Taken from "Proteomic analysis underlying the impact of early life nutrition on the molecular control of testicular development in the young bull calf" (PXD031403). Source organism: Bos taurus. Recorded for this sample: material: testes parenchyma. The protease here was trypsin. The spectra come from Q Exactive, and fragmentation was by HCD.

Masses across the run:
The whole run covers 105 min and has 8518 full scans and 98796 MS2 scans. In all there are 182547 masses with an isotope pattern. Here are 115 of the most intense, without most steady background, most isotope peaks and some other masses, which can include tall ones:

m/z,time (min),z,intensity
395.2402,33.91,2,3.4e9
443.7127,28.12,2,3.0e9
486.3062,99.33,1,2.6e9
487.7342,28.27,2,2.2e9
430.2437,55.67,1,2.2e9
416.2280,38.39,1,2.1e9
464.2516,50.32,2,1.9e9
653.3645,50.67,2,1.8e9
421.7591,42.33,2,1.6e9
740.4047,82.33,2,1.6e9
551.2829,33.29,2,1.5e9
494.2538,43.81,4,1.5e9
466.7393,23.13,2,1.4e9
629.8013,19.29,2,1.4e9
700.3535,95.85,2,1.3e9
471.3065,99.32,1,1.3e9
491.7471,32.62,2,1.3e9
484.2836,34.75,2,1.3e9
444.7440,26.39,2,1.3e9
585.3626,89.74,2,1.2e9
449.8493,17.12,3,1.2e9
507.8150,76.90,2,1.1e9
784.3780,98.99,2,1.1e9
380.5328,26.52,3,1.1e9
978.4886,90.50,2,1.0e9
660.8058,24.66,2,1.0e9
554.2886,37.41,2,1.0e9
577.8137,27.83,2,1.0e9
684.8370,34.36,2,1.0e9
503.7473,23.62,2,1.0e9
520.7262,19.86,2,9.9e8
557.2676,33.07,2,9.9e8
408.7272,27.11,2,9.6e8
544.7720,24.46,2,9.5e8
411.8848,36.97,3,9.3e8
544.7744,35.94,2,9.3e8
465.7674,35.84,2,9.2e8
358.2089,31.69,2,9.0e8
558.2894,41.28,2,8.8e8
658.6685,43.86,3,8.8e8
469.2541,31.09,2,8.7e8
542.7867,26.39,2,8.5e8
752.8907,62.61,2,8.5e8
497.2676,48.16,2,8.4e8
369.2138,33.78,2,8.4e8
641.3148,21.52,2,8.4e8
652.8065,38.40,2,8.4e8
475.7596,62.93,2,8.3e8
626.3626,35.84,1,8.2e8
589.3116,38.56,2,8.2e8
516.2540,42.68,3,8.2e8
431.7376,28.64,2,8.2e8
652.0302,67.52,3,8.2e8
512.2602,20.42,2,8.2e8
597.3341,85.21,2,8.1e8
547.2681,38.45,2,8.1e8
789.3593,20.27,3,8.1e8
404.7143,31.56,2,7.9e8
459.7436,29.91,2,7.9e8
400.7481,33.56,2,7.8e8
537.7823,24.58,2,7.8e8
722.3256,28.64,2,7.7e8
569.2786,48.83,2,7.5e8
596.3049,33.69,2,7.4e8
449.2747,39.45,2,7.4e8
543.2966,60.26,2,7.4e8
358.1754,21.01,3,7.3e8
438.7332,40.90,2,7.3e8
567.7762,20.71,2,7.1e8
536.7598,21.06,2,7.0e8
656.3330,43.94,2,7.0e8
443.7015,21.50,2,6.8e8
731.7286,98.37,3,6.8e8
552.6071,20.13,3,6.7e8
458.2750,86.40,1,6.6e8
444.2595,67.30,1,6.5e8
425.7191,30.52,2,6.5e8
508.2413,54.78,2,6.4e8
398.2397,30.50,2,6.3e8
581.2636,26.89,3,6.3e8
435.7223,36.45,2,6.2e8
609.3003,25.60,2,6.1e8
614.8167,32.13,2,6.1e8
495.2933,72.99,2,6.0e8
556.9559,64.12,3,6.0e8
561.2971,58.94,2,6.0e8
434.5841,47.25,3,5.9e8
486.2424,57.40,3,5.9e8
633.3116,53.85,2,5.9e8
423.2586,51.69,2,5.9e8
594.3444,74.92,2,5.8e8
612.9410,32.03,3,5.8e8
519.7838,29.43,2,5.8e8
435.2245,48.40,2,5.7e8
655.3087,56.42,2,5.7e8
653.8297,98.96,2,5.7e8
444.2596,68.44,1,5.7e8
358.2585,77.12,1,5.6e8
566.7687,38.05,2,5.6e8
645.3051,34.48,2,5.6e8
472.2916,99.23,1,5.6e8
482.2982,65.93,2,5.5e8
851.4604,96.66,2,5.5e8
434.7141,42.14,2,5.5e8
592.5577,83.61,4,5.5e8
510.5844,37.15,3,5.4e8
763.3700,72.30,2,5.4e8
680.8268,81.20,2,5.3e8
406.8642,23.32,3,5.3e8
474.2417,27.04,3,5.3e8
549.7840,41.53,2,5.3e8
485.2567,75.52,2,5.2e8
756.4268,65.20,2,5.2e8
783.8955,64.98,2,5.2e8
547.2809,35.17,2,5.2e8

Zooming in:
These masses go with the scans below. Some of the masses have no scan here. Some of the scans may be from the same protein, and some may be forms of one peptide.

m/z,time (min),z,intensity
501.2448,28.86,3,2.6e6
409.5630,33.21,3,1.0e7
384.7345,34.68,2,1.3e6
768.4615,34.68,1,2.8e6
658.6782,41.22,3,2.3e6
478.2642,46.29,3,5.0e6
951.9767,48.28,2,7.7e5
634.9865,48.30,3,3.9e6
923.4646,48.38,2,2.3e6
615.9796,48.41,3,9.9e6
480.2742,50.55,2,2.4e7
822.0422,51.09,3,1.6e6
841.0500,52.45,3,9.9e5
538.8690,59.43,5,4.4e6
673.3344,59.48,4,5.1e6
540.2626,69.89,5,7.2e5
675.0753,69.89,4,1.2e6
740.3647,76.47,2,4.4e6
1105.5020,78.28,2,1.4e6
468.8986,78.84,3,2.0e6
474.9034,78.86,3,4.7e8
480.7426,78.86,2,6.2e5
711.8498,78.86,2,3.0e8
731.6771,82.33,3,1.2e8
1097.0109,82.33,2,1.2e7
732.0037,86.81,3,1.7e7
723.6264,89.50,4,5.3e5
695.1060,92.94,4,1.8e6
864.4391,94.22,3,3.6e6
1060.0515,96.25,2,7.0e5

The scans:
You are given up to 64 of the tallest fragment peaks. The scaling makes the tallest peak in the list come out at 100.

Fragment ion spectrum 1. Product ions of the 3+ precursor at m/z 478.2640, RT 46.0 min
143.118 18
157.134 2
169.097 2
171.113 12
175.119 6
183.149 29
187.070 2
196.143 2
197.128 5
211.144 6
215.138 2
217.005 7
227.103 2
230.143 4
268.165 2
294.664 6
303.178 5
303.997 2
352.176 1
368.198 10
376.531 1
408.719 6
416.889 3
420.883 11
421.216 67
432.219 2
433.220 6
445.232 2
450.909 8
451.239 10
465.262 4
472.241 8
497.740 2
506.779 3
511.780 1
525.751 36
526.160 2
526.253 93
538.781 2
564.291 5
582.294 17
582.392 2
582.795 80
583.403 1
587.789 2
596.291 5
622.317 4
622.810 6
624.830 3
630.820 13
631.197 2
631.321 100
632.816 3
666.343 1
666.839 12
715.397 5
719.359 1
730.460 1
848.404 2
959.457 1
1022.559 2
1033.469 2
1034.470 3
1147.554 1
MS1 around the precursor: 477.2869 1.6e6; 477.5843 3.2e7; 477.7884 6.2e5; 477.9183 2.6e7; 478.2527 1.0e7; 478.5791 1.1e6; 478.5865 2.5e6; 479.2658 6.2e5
Assigned peaks: 730.460 y7, 1022.559 y9 +YE, 511.780 y9++, 624.830 y11++ +PE, 416.889 y11+++, 157.134 a2
Peptide: LAPEYEAAATRLK (0.50)

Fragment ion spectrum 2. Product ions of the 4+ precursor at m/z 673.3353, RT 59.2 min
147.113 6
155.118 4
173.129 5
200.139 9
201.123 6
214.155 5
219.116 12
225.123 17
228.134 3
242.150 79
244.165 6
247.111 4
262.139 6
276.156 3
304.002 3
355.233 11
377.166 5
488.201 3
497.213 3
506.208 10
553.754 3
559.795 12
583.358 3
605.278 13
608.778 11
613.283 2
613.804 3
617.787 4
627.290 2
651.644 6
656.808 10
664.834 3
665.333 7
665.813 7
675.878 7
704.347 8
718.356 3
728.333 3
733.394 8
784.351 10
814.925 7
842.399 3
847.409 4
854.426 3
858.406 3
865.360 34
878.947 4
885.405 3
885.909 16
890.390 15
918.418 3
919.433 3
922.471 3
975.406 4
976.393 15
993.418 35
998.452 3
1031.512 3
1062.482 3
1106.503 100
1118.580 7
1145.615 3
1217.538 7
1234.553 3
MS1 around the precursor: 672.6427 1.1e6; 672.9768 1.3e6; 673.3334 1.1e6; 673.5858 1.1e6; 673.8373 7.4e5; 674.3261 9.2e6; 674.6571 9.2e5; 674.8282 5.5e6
Assigned peaks: 147.113 y1 +K, 583.358 y5, 675.878 y13++, 733.394 y14++ +D, 814.925 y15++ +Y, 878.947 y17++ +GA, 922.471 y18++ +S, 718.356 b6, 847.409 b7 +E, 1062.482 b10 +SGA, 613.283 b11++ +Y
Peptide: IFRDGEESGAYDGPRTADGIVSHLK (0.90)

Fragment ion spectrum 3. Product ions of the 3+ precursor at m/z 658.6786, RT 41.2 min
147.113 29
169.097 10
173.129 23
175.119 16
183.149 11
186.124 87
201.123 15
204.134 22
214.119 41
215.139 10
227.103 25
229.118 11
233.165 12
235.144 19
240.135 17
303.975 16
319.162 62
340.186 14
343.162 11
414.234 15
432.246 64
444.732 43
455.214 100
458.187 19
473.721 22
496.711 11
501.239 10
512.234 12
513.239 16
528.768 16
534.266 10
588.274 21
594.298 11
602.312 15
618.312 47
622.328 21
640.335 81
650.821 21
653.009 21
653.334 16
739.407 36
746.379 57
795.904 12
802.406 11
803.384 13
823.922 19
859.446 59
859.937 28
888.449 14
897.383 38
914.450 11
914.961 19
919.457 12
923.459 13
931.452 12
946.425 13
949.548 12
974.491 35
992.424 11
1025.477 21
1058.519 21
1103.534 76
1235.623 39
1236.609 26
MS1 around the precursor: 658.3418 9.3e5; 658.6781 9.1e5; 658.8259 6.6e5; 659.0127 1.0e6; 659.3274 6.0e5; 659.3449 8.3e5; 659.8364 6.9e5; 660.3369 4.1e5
Assigned peaks: 147.113 y1 +K, 897.383 y7, 1025.477 y8 +K, 513.239 y8++, 1235.623 y10 +PL, 618.312 y10++, 823.922 y15++, 859.446 y16++ +A, 923.459 y17++ +Q, 640.335 b7, 739.407 b8 +V, 949.548 b10 +PL, 914.450 b17++, 534.266 y4-H2O, 914.961 y17-NH3++, 240.135 b2-NH3, 622.328 b7-H2O, 653.009 p-NH3+++
Peptide: KQAGPASVPLKSEEEFEK (0.90)
Further peaks fit a co-eluting peptide: NVEDLSGGELQR/2 at m/z 658.83, with 175.119 y1, 214.119 b2, 343.162 b3, 458.187 b4, 746.379 y7, 974.491 y9, 1103.534 y10

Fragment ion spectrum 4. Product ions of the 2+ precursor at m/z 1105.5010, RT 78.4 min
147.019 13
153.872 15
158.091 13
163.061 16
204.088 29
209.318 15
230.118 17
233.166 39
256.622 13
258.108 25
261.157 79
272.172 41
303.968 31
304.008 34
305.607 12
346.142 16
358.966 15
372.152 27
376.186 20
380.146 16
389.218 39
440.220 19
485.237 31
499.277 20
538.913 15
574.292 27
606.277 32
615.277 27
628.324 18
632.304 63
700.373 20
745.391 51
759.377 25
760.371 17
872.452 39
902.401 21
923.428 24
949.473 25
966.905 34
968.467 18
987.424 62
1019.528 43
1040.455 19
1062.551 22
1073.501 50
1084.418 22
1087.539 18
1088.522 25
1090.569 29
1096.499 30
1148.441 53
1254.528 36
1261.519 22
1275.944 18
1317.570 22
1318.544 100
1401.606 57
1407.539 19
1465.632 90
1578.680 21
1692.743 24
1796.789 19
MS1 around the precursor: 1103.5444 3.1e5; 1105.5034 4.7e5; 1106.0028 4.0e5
Assigned peaks: none
Peptide: no confident match

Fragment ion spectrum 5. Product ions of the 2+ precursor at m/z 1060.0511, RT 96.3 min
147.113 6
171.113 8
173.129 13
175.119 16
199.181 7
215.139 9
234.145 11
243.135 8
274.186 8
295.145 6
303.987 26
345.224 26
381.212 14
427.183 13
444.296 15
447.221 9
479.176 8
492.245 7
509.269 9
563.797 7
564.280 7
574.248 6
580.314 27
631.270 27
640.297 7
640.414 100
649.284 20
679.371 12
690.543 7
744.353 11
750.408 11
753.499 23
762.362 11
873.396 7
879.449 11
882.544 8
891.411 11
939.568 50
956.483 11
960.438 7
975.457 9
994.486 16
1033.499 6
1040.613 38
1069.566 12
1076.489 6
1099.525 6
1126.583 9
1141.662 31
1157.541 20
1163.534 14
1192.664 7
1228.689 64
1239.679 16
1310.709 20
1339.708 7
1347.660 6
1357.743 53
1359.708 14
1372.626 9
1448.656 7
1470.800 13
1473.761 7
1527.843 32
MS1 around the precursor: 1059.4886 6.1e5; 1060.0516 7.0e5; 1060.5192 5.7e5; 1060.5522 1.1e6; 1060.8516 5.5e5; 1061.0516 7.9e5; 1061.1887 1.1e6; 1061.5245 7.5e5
Assigned peaks: 175.119 y1 +R, 274.186 y2 +V, 345.224 y3 +A, 444.296 y4 +V, 640.414 y6 +PV, 753.499 y7 +I, 882.544 y8 +E, 939.568 y9 +G, 1040.613 y10 +T, 1141.662 y11 +T, 1228.689 y12 +S, 1357.743 y13 +E, 679.371 y13++, 1470.800 y14 +L, 1527.843 y15 +G, 243.135 b2 +EL, 649.284 b6, 762.362 b7 +L, 891.411 b8 +E, 1339.708 y13-H2O, 427.183 b4-H2O, 574.248 b5-H2O, 631.270 b6-H2O, 744.353 b7-H2O, 873.396 b8-H2O, 960.438 b9-H2O, 215.139 a2, 171.113 internal GL, 447.221 internal FGLE
Peptide: ELSDFGLESTTGEIPVVAVR (0.99)

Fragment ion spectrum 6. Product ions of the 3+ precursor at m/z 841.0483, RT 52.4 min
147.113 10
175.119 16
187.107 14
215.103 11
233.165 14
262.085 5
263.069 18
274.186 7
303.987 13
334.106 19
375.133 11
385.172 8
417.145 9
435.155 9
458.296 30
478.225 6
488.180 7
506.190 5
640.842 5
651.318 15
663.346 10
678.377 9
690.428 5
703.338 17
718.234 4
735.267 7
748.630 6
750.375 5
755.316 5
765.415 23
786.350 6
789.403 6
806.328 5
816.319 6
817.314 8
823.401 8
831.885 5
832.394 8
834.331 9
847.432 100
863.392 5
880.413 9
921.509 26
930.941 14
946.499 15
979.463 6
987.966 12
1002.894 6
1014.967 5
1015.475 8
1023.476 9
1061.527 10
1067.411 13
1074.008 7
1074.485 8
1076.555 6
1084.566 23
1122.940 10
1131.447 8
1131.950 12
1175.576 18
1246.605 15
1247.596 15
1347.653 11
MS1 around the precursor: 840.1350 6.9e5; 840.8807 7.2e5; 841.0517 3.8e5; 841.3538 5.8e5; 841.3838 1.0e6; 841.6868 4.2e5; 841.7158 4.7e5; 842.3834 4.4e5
Assigned peaks: 147.113 y1 +K, 458.296 y4 +PTL, 678.377 y6 +GY, 765.415 y7 +S, 921.509 y9 +GV, 1084.566 y10 +Y, 823.401 y14++, 880.413 y15++ +N, 930.941 y16++ +T, 987.966 y17++ +N, 1023.476 y18++ +A, 1074.008 y19++ +T, 215.103 b2 +VD, 375.133 b3 +C[Carbamidomethyl], 979.463 y17-NH3++, 1014.967 y18-NH3++, 187.107 a2, 1015.475 y18-NH3++ isotope
Peptide: VDC[Carbamidomethyl]TANTNTC[Carbamidomethyl]NK[Carboxymethyl]YGVSGYPTLK (0.70)

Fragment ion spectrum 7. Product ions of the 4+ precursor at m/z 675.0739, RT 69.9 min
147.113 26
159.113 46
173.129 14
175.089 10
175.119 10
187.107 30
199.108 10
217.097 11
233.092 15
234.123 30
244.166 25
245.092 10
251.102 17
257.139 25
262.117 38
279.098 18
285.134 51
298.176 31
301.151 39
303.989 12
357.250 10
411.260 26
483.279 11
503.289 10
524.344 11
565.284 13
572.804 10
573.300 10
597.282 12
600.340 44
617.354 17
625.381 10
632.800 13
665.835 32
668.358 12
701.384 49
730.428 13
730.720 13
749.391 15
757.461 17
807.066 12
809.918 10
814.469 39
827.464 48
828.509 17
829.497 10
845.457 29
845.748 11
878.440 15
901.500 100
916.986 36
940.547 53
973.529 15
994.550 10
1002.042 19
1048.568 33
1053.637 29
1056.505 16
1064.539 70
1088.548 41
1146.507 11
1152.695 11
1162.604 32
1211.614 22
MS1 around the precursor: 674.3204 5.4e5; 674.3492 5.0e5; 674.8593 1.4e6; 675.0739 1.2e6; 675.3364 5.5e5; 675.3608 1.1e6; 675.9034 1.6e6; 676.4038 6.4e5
Assigned peaks: 147.113 y1 +K, 809.918 y13++, 916.986 y15++ +TL, 973.529 y16++ +I, 1002.042 y17++ +G, 668.358 y17+++, 807.066 y21+++, 279.098 b2 +YD, 251.102 a2
Peptide: YDDDGEGITLFRPSHLTNKFEDK (0.90)
Further peaks fit a co-eluting peptide: SVNFSLTPNEIK/2 at m/z 674.86, with 187.107 b2, 301.151 b3, 701.384 y6, 814.469 y7, 901.500 y8, 1048.568 y9, 1162.604 y10

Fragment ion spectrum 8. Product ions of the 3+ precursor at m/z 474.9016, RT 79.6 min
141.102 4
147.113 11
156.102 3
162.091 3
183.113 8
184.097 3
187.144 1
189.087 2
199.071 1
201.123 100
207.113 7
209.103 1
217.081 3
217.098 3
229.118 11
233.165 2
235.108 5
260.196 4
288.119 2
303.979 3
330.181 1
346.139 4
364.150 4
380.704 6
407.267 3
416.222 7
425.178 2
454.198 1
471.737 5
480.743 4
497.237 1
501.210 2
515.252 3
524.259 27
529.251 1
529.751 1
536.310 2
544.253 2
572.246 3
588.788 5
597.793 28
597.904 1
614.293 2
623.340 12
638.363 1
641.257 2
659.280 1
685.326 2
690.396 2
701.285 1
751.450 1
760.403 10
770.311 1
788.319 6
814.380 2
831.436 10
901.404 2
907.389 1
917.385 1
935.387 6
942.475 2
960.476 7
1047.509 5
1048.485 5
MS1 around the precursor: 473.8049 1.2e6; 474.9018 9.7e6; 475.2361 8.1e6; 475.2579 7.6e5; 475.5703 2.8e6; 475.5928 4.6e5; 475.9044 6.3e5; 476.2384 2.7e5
Assigned peaks: 147.113 y1 +K, 260.196 y2 +L, 407.267 y3 +F, 536.310 y4 +E, 623.340 y5 +S, 760.403 y6 +H, 380.704 y6++, 831.436 y7 +A, 416.222 y7++, 960.476 y8 +E, 480.743 y8++, 1047.509 y9 +S, 524.259 y9++, 597.793 y10++ +F, 229.118 b2 +DL, 942.475 y8-H2O, 471.737 y8-H2O++, 515.252 y9-H2O++, 588.788 y10-H2O++, 201.123 a2, 189.087 internal SE-CO, 199.071 internal SE-H2O, 207.113 internal FS-CO, 209.103 internal AH, 217.081 internal SE, 217.098 internal FS-H2O, 235.108 internal FS, 288.119 internal SEA, 346.139 internal FSE-H2O, 364.150 internal FSE, 425.178 internal SEAH, 501.210 internal HSEF
Peptide: DLFSEAHSEFLK (0.99)

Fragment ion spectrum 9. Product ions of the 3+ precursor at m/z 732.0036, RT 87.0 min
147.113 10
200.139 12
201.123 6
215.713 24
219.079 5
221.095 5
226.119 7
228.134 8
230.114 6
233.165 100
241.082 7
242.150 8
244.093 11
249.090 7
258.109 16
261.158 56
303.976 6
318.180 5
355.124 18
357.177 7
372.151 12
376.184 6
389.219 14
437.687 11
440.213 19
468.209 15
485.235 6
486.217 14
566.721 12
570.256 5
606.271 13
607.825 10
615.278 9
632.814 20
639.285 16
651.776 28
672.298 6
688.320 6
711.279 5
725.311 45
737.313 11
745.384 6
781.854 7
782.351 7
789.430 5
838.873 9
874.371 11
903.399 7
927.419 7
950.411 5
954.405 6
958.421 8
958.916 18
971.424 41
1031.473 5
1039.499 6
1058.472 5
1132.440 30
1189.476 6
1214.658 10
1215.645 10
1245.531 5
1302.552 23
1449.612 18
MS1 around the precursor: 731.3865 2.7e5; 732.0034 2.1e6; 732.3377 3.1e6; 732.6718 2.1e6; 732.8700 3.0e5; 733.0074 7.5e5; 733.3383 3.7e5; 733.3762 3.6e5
Assigned peaks: none
Peptide: unknown

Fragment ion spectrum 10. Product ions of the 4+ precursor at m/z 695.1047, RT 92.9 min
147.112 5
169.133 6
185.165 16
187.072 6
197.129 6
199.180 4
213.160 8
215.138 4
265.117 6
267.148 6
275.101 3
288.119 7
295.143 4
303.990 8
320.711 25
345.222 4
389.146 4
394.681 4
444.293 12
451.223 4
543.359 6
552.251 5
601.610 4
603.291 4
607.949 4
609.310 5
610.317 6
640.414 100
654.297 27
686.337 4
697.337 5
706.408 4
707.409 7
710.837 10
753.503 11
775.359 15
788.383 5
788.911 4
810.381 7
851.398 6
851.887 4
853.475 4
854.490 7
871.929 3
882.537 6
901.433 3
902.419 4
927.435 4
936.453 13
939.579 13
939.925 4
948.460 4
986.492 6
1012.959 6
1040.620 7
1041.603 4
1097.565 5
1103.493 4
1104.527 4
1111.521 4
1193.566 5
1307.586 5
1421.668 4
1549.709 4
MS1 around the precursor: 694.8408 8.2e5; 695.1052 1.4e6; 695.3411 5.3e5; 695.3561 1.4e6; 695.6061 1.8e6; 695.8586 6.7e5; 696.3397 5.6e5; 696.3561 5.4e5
Against scan 5, this peptide measures about 658.30 Da heavier. The peaks in common include scan 5's y3, y4, y6, y7, y8 and y10. Shifted by that mass: that scan's b2 to 901.433 (b7 here), b6 to 1307.586 (b11 here), b8 to 1549.709 (b13 here).
Assigned peaks: 345.222 y3 +AVR, 444.293 y4 +V, 543.359 y5 +V, 640.414 y6 +P, 320.711 y6++, 753.503 y7 +I, 882.537 y8 +E, 1040.620 y10 +TG, 394.681 b6++, 901.433 b7 +L, 451.223 b7++, 1103.493 b9 +SD, 552.251 b9++, 1307.586 b11 +FG, 654.297 b11++, 710.837 b12++ +L, 1549.709 b13 +E, 775.359 b13++, 1012.959 b18++, 939.925 b17-NH3++, 169.133 internal PV-CO, 187.072 internal GE, 197.129 internal PV, 288.119 internal TGE
Peptide: K[Carboxymethyl]TFSHELSDFGLESTTGEIPVVAVR (0.65)

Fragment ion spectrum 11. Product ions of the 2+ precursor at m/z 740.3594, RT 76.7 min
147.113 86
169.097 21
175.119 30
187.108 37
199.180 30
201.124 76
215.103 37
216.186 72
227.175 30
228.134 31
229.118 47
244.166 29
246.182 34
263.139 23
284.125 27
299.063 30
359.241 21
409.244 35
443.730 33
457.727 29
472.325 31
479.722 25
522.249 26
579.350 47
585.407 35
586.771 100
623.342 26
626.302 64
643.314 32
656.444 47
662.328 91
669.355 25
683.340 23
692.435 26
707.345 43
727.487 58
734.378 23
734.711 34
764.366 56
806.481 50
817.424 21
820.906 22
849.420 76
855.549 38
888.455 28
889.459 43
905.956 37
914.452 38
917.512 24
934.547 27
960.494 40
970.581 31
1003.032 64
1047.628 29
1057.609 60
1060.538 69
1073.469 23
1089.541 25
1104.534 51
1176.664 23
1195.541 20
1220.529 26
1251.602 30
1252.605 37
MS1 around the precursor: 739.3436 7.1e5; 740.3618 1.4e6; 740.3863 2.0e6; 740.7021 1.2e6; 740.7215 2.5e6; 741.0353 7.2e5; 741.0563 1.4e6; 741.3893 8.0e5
Compared with scan 8, the neutral mass is about 57.02 Da heavier. The peaks in common include scan 8's b2, y1 and y5. Moved by the same mass, divided by the ion's charge: scan 8's y6 to 817.424, y7 to 888.455, y9 to 1104.534, y10++ to 626.302.
Assigned peaks: 147.113 y1 +K, 623.342 y5, 817.424 y6 +H[Carbamidomethyl], 888.455 y7 +A, 1104.534 y9 +SE, 1251.602 y10 +F, 626.302 y10++, 229.118 b2 +DL, 1073.469 b9, 1220.529 b10 +F, 201.124 a2, 1252.605 y10 isotope
Peptide: DLFSEAH[Carbamidomethyl]SEFLK (0.90)

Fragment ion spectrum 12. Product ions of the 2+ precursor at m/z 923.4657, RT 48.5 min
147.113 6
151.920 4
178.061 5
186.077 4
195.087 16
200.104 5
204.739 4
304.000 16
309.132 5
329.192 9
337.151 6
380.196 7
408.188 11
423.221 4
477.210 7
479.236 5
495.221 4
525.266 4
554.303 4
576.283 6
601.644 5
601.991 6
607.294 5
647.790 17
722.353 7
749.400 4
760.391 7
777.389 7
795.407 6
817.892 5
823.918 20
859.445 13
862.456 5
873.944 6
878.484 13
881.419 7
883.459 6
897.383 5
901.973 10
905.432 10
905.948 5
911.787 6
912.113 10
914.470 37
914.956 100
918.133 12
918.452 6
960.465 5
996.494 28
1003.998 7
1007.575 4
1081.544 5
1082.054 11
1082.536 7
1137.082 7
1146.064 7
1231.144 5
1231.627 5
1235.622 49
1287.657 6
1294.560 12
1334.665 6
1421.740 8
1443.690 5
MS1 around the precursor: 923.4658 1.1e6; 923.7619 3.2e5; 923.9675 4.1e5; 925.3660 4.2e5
Against scan 3, this peptide measures about 128.10 Da lighter. Shared peaks include scan 3's y1, y7, y10, y15++ and y16++.
Assigned peaks: 147.113 y1 +K, 423.221 y3 +FE, 897.383 y7, 1235.622 y10 +PLK, 1334.665 y11 +V, 1421.740 y12 +S, 795.407 y14++ +PA, 823.918 y15++ +G, 859.445 y16++ +A, 200.104 b2 +QA, 337.151 b4-NH3, 408.188 b5-NH3, 495.221 b6-NH3, 777.389 b15-NH3++, 914.470 p-H2O++, 914.956 p-NH3++
Peptide: QAGPASVPLKSEEEFEK (0.99)

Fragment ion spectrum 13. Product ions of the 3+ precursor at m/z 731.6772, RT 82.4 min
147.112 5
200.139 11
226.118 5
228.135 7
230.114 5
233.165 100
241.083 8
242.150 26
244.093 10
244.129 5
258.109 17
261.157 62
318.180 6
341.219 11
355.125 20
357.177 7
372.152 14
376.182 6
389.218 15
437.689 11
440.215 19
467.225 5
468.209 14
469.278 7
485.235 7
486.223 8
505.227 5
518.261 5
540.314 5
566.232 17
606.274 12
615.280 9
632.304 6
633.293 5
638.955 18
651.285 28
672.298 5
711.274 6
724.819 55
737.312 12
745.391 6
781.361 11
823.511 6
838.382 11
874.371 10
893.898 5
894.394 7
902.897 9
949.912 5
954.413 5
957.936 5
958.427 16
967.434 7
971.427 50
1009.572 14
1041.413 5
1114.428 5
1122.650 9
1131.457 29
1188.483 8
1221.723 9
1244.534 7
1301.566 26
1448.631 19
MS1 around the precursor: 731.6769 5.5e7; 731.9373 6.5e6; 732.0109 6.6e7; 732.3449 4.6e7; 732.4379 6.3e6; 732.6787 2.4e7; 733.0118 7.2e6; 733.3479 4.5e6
Assigned peaks: 147.112 y1 +K, 376.182 y3 +DN, 505.227 y4 +E, 606.274 y5 +T, 737.312 y6 +M, 874.371 y7 +H, 437.689 y7++, 971.427 y8 +P, 486.223 y8++, 1131.457 y9 +C[Carbamidomethyl], 566.232 y9++, 1244.534 y10 +I, 1301.566 y11 +G, 651.285 y11++, 1448.631 y12 +F, 724.819 y12++, 781.361 y13++ +I, 838.382 y14++ +N, 902.897 y15++ +E, 261.157 b2 +FI, 389.218 b3 +Q, 518.261 b4 +E, 632.304 b5 +N, 745.391 b6 +I, 244.129 y2-NH3, 1114.428 y9-NH3, 893.898 y15-H2O++, 894.394 y15-NH3++, 615.280 b5-NH3, 957.936 b16-H2O++, 958.427 b16-NH3++, 233.165 a2, 200.139 internal NI-CO, 228.135 internal NI, 230.114 internal QE-CO, 244.093 internal EN, 258.109 internal QE, 318.180 internal IFG, 357.177 internal ENI, 372.152 internal QEN, 485.235 internal IQEN, 711.274 internal PHMTED
Peptide: FIQENIFGIC[Carbamidomethyl]PHMTEDNK (0.99)
Further peaks fit a co-eluting peptide: LQVLGEGLLAPQPK/2 at m/z 731.93, with 242.150 b2, 341.219 b3, 469.278 y4, 540.314 y5, 1009.572 y10, 1122.650 y11, 1221.723 y12

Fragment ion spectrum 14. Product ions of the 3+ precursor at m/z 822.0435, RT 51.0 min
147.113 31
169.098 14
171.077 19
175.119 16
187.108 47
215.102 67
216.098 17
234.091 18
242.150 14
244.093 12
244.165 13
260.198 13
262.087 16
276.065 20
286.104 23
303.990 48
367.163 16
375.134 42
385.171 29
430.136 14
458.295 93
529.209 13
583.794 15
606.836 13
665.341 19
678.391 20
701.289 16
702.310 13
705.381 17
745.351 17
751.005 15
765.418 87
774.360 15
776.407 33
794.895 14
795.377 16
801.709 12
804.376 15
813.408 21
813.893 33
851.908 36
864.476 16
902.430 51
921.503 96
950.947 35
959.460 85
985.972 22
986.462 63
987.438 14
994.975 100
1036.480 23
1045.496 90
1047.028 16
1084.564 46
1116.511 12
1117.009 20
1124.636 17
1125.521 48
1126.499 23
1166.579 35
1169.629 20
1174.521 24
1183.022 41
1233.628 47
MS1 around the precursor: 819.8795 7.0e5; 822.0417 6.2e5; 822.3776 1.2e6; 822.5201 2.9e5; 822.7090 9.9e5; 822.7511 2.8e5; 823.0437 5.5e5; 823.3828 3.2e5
Assigned peaks: 147.113 y1 +K, 260.198 y2 +L, 458.295 y4 +PT, 678.391 y6 +GY, 765.418 y7 +S, 864.476 y8 +V, 921.503 y9 +G, 1084.564 y10 +Y, 606.836 y11++ +K, 794.895 y14++ +TC[Carbamidomethyl]N[Deamidated], 851.908 y15++ +N, 902.430 y16++ +T, 959.460 y17++ +N, 994.975 y18++ +A, 1045.496 y19++ +T, 1125.521 y20++ +C[Carbamidomethyl], 1183.022 y21++ +D, 215.102 b2 +VD, 375.134 b3 +C[Carbamidomethyl], 950.947 y17-NH3++, 985.972 y18-H2O++, 986.462 y18-NH3++, 1036.480 y19-H2O++, 1116.511 y20-H2O++, 1117.009 y20-NH3++, 1174.521 y21-NH3++, 529.209 b5-H2O, 187.108 a2, 216.098 internal NT, 234.091 internal C[Carbamidomethyl]T-CO, 262.087 internal C[Carbamidomethyl]T, 276.065 internal DC[Carbamidomethyl]
Peptide: VDC[Carbamidomethyl]TANTNTC[Carbamidomethyl]N[Deamidated]KYGVSGYPTLK (0.75); else VDC[Carbamidomethyl]TANTN[Deamidated]TC[Carbamidomethyl]NKYGVSGYPTLK (0.20)

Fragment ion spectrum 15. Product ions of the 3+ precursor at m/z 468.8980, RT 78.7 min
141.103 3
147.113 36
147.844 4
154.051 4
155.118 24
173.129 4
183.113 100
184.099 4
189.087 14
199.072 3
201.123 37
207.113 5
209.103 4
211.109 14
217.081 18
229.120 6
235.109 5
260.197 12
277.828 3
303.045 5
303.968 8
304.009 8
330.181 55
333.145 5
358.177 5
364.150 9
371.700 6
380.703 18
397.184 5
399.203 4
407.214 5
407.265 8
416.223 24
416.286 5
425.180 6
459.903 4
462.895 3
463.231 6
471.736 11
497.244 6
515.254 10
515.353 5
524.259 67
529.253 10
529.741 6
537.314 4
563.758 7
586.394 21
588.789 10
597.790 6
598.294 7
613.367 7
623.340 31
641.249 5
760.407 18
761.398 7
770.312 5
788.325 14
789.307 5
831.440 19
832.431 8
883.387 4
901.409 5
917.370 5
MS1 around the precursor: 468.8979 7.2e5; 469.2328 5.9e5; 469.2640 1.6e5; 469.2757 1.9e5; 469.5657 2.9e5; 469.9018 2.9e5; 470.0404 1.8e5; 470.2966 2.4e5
Relative to scan 8, the neutral mass is about 18.01 Da lighter. Shared peaks include scan 8's y2, y3, y5, y6++, y7, y7++, y9++ and y10++. Moved by the same mass: that scan's b2 to 211.109.
Assigned peaks: 147.113 y1 +K, 260.197 y2 +L, 407.265 y3 +F, 623.340 y5 +SE, 380.703 y6++ +H, 831.440 y7 +A, 416.223 y7++, 524.259 y9++ +SE, 597.790 y10++ +F, 211.109 b2 +D[Dehydrated]L, 358.177 b3 +F, 371.700 y6-H2O++, 407.214 y7-H2O++, 471.736 y8-H2O++, 515.254 y9-H2O++, 588.789 y10-H2O++, 183.113 a2, 330.181 a3, 462.895 p-H2O+++, 189.087 internal SE-CO, 199.072 internal SE-H2O, 207.113 internal FS-CO, 209.103 internal AH, 217.081 internal SE, 235.109 internal FS, 364.150 internal FSE, 425.180 internal SEAH, 598.294 y10++ isotope
Peptide: D[Dehydrated]LFSEAHSEFLK (0.55); else DLFSE[Dehydrated]AHSEFLK (0.30)

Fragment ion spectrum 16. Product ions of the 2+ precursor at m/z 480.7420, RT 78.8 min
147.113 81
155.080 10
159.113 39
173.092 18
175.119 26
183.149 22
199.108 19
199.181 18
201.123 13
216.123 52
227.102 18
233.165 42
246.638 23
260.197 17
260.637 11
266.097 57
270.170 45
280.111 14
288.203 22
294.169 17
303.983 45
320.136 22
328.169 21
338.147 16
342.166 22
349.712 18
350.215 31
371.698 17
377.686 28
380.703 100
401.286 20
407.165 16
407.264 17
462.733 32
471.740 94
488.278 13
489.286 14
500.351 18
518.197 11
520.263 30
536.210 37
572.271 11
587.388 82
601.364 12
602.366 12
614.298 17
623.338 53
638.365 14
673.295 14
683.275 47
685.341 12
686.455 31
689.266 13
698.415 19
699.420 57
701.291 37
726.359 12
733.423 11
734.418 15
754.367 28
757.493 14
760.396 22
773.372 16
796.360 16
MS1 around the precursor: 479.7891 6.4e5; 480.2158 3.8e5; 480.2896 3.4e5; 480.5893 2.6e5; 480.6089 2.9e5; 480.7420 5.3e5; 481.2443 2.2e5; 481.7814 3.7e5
Compared with scan 8, this peptide measures about 462.21 Da lighter. The two peak together, so the shorter may have broken off the longer in the ion source. The peaks in common include scan 8's y1, y2, y3, y5, y6 and y6++.
Assigned peaks: 147.113 y1 +K, 260.197 y2 +L, 407.264 y3 +F, 623.338 y5 +SE, 760.396 y6 +H, 380.703 y6++, 338.147 b3 +EAH, 701.291 b6 +SEF, 371.698 y6-H2O++, 320.136 b3-H2O, 407.165 b4-H2O, 536.210 b5-H2O, 683.275 b6-H2O, 796.360 b7-H2O, 173.092 a2, 673.295 a6, 471.740 p-H2O++
Peptide: EAHSEFLK (0.98)

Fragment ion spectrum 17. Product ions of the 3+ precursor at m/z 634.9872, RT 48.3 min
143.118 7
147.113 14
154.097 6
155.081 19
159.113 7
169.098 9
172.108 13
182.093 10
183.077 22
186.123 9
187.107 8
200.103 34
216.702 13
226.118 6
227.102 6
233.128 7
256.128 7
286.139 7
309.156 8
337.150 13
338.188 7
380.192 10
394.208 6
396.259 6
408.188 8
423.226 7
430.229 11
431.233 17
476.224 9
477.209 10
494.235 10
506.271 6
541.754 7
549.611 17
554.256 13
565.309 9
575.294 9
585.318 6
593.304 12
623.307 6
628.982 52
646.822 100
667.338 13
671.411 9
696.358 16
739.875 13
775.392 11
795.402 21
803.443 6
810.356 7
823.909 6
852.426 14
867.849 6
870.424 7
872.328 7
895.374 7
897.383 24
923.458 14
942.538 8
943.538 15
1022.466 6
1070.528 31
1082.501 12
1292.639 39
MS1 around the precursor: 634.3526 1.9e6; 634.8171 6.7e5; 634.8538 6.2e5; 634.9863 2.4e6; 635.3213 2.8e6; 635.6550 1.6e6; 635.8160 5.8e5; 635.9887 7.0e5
Relative to scan 12, the neutral mass is about 57.02 Da heavier. The peaks in common include that scan's b2, y1, y3 and y7. Moved by the same mass, divided by the ion's charge: scan 12's y10 to 1292.639, y14++ to 823.909, y15++ to 852.426.
Assigned peaks: 147.113 y1 +K, 423.226 y3 +FE, 810.356 y6 +EEE, 897.383 y7 +S, 1082.501 y8 +K[Carbamidomethyl], 541.754 y8++, 1292.639 y10 +PL, 646.822 y10++, 696.358 y11++ +V, 739.875 y12++ +S, 775.392 y13++ +A, 823.909 y14++ +P, 549.611 y14+++, 852.426 y15++ +G, 200.103 b2 +QA, 182.093 b2-H2O, 183.077 b2-NH3, 337.150 b4-NH3, 408.188 b5-NH3, 494.235 b6-H2O, 593.304 b7-H2O, 803.443 b9-H2O, 667.338 b13-H2O++, 172.108 a2, 628.982 p-H2O+++, 155.081 internal GP, 159.113 internal SV-CO, 169.098 internal PA, 187.107 internal SV, 226.118 internal AGP, 256.128 internal PAS, 396.259 internal PLK[Carbamidomethyl]
Peptide: QAGPASVPLK[Carbamidomethyl]SEEEFEK (0.90)

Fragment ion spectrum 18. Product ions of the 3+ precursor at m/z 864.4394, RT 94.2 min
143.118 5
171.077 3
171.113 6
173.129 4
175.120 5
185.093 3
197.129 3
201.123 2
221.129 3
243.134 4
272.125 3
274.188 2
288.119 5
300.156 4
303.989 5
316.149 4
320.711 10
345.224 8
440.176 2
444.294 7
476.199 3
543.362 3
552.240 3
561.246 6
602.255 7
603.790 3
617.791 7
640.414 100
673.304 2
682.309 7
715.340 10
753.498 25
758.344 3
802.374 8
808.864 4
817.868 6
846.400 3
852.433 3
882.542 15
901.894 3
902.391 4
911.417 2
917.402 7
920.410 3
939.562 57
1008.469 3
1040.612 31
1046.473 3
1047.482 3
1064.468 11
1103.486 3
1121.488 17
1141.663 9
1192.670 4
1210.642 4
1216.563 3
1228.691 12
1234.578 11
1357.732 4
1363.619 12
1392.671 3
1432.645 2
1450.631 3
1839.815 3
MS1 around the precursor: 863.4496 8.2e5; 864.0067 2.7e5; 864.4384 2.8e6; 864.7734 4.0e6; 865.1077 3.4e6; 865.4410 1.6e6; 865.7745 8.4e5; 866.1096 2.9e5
Relative to scan 5, the neutral mass is about 472.21 Da heavier. Recurring here: scan 5's y6, y7, y8, y9, y10, y11, y12 and y13. Moved by the same mass: that scan's b2 to 715.340 (b6 here), b6 to 1121.488 (b10 here), b7 to 1234.578 (b11 here), b8 to 1363.619 (b12 here).
Assigned peaks: 175.120 y1 +R, 274.188 y2 +V, 345.224 y3 +A, 444.294 y4 +V, 543.362 y5 +V, 640.414 y6 +P, 320.711 y6++, 753.498 y7 +I, 882.542 y8 +E, 939.562 y9 +G, 1040.612 y10 +T, 1141.663 y11 +T, 1228.691 y12 +S, 1357.732 y13 +E, 602.255 b5, 715.340 b6 +L, 802.374 b7 +S, 917.402 b8 +D, 1064.468 b9 +F, 1121.488 b10 +G, 561.246 b10++, 1234.578 b11 +L, 617.791 b11++, 1363.619 b12 +E, 682.309 b12++, 1103.486 b10-H2O, 552.240 b10-H2O++, 1216.563 b11-H2O, 673.304 b12-H2O++, 1432.645 b13-H2O, 817.868 b15-H2O++, 221.129 a2, 143.118 internal GL-CO, 171.113 internal GL, 173.129 internal LS-CO, 197.129 internal PV, 201.123 internal LS, 243.134 internal EL, 288.119 internal TGE, 300.156 internal GLE, 316.149 internal LSD
Peptide: TFSHELSDFGLESTTGEIPVVAVR (0.99)

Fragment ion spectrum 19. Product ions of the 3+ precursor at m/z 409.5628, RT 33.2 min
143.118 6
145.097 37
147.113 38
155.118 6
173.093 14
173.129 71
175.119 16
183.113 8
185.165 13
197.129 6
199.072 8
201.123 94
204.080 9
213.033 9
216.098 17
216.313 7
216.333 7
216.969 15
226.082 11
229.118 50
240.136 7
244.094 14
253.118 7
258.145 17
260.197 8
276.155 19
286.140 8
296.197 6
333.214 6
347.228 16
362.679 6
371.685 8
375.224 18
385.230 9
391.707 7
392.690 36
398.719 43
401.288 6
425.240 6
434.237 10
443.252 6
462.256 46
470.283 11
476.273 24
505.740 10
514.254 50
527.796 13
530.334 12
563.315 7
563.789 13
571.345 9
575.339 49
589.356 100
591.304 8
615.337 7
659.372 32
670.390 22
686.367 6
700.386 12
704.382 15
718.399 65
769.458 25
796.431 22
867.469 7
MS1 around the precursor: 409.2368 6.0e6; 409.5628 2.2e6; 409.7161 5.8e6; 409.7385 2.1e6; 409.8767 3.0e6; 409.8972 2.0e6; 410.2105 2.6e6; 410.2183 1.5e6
Assigned peaks: 147.113 y1 +K, 333.214 y2 +K[Carboxymethyl], 670.390 y5 +SHL, 769.458 y6 +V, 385.230 y6++, 470.283 y8++ +GI, 527.796 y9++ +D, 563.315 y10++ +A, 173.093 b2 +TA, 145.097 a2
Peptide: TADGIVSHLK[Carboxymethyl]K (0.40)

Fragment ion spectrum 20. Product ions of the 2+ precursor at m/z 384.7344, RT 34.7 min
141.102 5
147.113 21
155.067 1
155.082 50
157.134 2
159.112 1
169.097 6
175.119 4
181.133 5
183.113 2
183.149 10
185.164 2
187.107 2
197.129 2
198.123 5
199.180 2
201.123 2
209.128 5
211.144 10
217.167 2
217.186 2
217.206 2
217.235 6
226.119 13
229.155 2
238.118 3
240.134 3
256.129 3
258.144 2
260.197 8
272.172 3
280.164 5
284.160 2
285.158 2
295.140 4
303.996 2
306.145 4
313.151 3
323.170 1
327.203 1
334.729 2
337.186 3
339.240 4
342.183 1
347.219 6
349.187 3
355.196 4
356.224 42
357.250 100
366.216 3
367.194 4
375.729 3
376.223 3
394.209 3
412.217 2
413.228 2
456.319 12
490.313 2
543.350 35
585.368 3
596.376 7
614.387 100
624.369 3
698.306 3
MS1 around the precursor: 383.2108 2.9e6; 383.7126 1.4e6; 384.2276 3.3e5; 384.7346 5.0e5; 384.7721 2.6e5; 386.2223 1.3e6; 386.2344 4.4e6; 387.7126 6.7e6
Assigned peaks: 147.113 y1 +K, 260.197 y2 +L, 357.250 y3 +P, 456.319 y4 +V, 543.350 y5 +S, 614.387 y6 +A, 356.224 y7++ +P, 155.082 b2 +GP, 226.119 b3 +A, 313.151 b4 +S, 412.217 b5 +V, 339.240 y3-H2O, 596.376 y6-H2O, 347.219 y7-H2O++, 295.140 b4-H2O, 394.209 b5-H2O, 198.123 a3, 285.158 a4, 375.729 p-H2O++, 376.223 p-NH3++, 141.102 internal PA-CO, 159.112 internal SV-CO, 169.097 internal PA, 183.149 internal PL-CO, 187.107 internal SV, 197.129 internal VP, 211.144 internal PL, 238.118 internal PAS-H2O, 240.134 internal ASV-H2O, 256.129 internal PAS, 258.144 internal ASV, 284.160 internal SVP, 355.196 internal PASV
Peptide: GPASVPLK (0.99)

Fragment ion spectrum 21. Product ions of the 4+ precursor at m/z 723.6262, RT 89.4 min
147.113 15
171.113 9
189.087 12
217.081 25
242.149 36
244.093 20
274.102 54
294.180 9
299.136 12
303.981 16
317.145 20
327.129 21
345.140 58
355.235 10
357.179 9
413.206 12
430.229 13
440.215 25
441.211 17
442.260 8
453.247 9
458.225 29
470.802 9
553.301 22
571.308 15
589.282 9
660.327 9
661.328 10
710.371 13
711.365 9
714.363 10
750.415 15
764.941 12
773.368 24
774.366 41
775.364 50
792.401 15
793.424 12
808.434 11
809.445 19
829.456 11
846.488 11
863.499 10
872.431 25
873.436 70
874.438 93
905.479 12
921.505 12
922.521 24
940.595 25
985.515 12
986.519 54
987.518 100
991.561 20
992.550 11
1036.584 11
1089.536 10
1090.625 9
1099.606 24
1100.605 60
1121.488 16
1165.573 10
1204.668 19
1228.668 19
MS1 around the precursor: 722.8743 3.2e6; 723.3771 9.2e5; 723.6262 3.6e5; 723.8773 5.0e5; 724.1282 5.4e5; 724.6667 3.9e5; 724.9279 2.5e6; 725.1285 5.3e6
Against scan 18, this peptide measures about 300.18 Da heavier. Recurring here: that scan's b10. Moved by the same mass, divided by the ion's charge: that scan's y6 to 940.595 (y9 here), y6++ to 470.802 (y9++ here).
Assigned peaks: 147.113 y1 +K, 940.595 y9, 470.802 y9++, 764.941 y15++, 829.456 y16++ +E, 553.301 y16+++, 1121.488 b10
Peptide: TFSHELSDFGLESTTGEIPVVAVRTAK (0.60)
Further peaks fit a co-eluting peptide: LQNVQIALDYLR/2 at m/z 723.41, with 242.149 b2, 750.415 y6, 863.499 y7, 991.561 y8, 1090.625 y9, 1204.668 y10

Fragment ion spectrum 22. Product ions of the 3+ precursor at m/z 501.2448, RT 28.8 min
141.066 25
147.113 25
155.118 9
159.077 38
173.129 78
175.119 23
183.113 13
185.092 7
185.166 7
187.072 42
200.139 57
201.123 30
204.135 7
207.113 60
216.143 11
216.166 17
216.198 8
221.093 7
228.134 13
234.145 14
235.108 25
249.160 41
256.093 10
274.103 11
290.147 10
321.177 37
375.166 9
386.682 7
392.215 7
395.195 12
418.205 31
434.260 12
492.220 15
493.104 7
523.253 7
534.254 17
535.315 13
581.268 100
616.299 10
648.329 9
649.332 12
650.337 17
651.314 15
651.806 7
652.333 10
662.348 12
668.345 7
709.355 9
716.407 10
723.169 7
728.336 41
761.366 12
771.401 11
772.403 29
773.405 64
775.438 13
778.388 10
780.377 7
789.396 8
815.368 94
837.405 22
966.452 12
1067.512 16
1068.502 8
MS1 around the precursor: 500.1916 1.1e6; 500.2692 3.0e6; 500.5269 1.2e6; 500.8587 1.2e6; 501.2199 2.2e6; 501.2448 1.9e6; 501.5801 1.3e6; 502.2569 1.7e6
Assigned peaks: 147.113 y1 +K, 204.135 y2 +G, 392.215 y4 +TS, 523.253 y5 +M, 709.355 y6 +K[Carboxymethyl], 837.405 y7 +Q, 966.452 y8 +E, 1067.512 y9 +T, 534.254 y9++, 651.314 y11++ +AY, 201.123 b2 +TV, 183.113 b2-H2O, 173.129 a2
Peptide: TVAYTEQK[Carboxymethyl]MTSGK (0.70)

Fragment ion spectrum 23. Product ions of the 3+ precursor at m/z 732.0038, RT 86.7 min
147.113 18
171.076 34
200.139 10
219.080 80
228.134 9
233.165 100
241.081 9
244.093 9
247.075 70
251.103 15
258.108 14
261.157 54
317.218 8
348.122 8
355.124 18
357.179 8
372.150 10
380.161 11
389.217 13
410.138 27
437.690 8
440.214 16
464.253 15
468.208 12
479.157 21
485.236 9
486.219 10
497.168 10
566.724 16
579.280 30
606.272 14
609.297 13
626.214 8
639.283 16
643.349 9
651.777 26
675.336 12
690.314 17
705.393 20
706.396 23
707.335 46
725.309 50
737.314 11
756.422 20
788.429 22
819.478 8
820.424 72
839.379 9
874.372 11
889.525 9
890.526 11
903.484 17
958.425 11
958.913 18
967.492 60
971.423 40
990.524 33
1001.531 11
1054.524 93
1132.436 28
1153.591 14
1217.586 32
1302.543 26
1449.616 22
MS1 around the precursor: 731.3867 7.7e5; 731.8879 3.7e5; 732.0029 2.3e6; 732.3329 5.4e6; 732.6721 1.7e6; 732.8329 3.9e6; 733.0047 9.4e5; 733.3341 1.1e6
Assigned peaks: none
Peptide: not identified

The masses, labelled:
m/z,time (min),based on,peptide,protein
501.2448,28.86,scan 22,TVAYTEQK[Carboxymethyl]MTSGK (uncertain),"PDIA3, if the peptide is right"
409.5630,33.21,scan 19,TADGIVSHLK[Carboxymethyl]K (only a guess),"PDIA3, if the peptide is right"
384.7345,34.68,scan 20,GPASVPLK,PDIA3
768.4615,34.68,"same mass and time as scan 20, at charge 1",GPASVPLK,PDIA3
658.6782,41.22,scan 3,KQAGPASVPLKSEEEFEK,PDIA3
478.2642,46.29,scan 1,LAPEYEAAATRLK (uncertain),"PDIA3, if the peptide is right"
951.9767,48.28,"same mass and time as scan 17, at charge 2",QAGPASVPLK[Carbamidomethyl]SEEEFEK,PDIA3
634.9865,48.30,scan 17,QAGPASVPLK[Carbamidomethyl]SEEEFEK,PDIA3
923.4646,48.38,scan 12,QAGPASVPLKSEEEFEK,PDIA3
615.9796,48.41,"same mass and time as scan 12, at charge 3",QAGPASVPLKSEEEFEK,PDIA3
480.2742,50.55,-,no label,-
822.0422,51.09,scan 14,VDC[Carbamidomethyl]TANTNTC[Carbamidomethyl]N[Deamidated]KYGVSGYPTLK (site uncertain),PDIA3
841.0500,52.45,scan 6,VDC[Carbamidomethyl]TANTNTC[Carbamidomethyl]NK[Carboxymethyl]YGVSGYPTLK (uncertain),"PDIA3, if the peptide is right"
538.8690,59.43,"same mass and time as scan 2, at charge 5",IFRDGEESGAYDGPRTADGIVSHLK,PDIA3
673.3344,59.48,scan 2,IFRDGEESGAYDGPRTADGIVSHLK,PDIA3
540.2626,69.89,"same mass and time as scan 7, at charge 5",YDDDGEGITLFRPSHLTNKFEDK,PDIA3
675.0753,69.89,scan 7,YDDDGEGITLFRPSHLTNKFEDK,PDIA3
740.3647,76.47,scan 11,DLFSEAH[Carbamidomethyl]SEFLK,PDIA3
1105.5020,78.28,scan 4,no label,-
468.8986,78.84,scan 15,D[Dehydrated]LFSEAHSEFLK (site uncertain),PDIA3
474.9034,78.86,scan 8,DLFSEAHSEFLK,PDIA3
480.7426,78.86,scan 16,EAHSEFLK,PDIA3
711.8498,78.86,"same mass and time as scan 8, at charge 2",DLFSEAHSEFLK,PDIA3
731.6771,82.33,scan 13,FIQENIFGIC[Carbamidomethyl]PHMTEDNK,PDIA3
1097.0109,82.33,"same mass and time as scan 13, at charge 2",FIQENIFGIC[Carbamidomethyl]PHMTEDNK,PDIA3
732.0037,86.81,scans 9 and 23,no label,-
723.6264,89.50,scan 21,TFSHELSDFGLESTTGEIPVVAVRTAK (uncertain),"PDIA3, if the peptide is right"
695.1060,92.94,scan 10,K[Carboxymethyl]TFSHELSDFGLESTTGEIPVVAVR (uncertain),"PDIA3, if the peptide is right"
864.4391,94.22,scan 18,TFSHELSDFGLESTTGEIPVVAVR,PDIA3
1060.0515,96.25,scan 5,ELSDFGLESTTGEIPVVAVR,PDIA3

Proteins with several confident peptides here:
- Scans 2, 3, 5, 7, 8, 11, 12, 13, 14, 15, 16, 17, 18 and 20: 11 peptides of Protein disulfide-isomerase A3 (PDIA3, P38657). These scans cover residues 83-147, 162-173, 196-218, 235-252 and 306-329 of its 505 residues. Scans 1, 6, 10, 19, 21 and 22 may belong here too.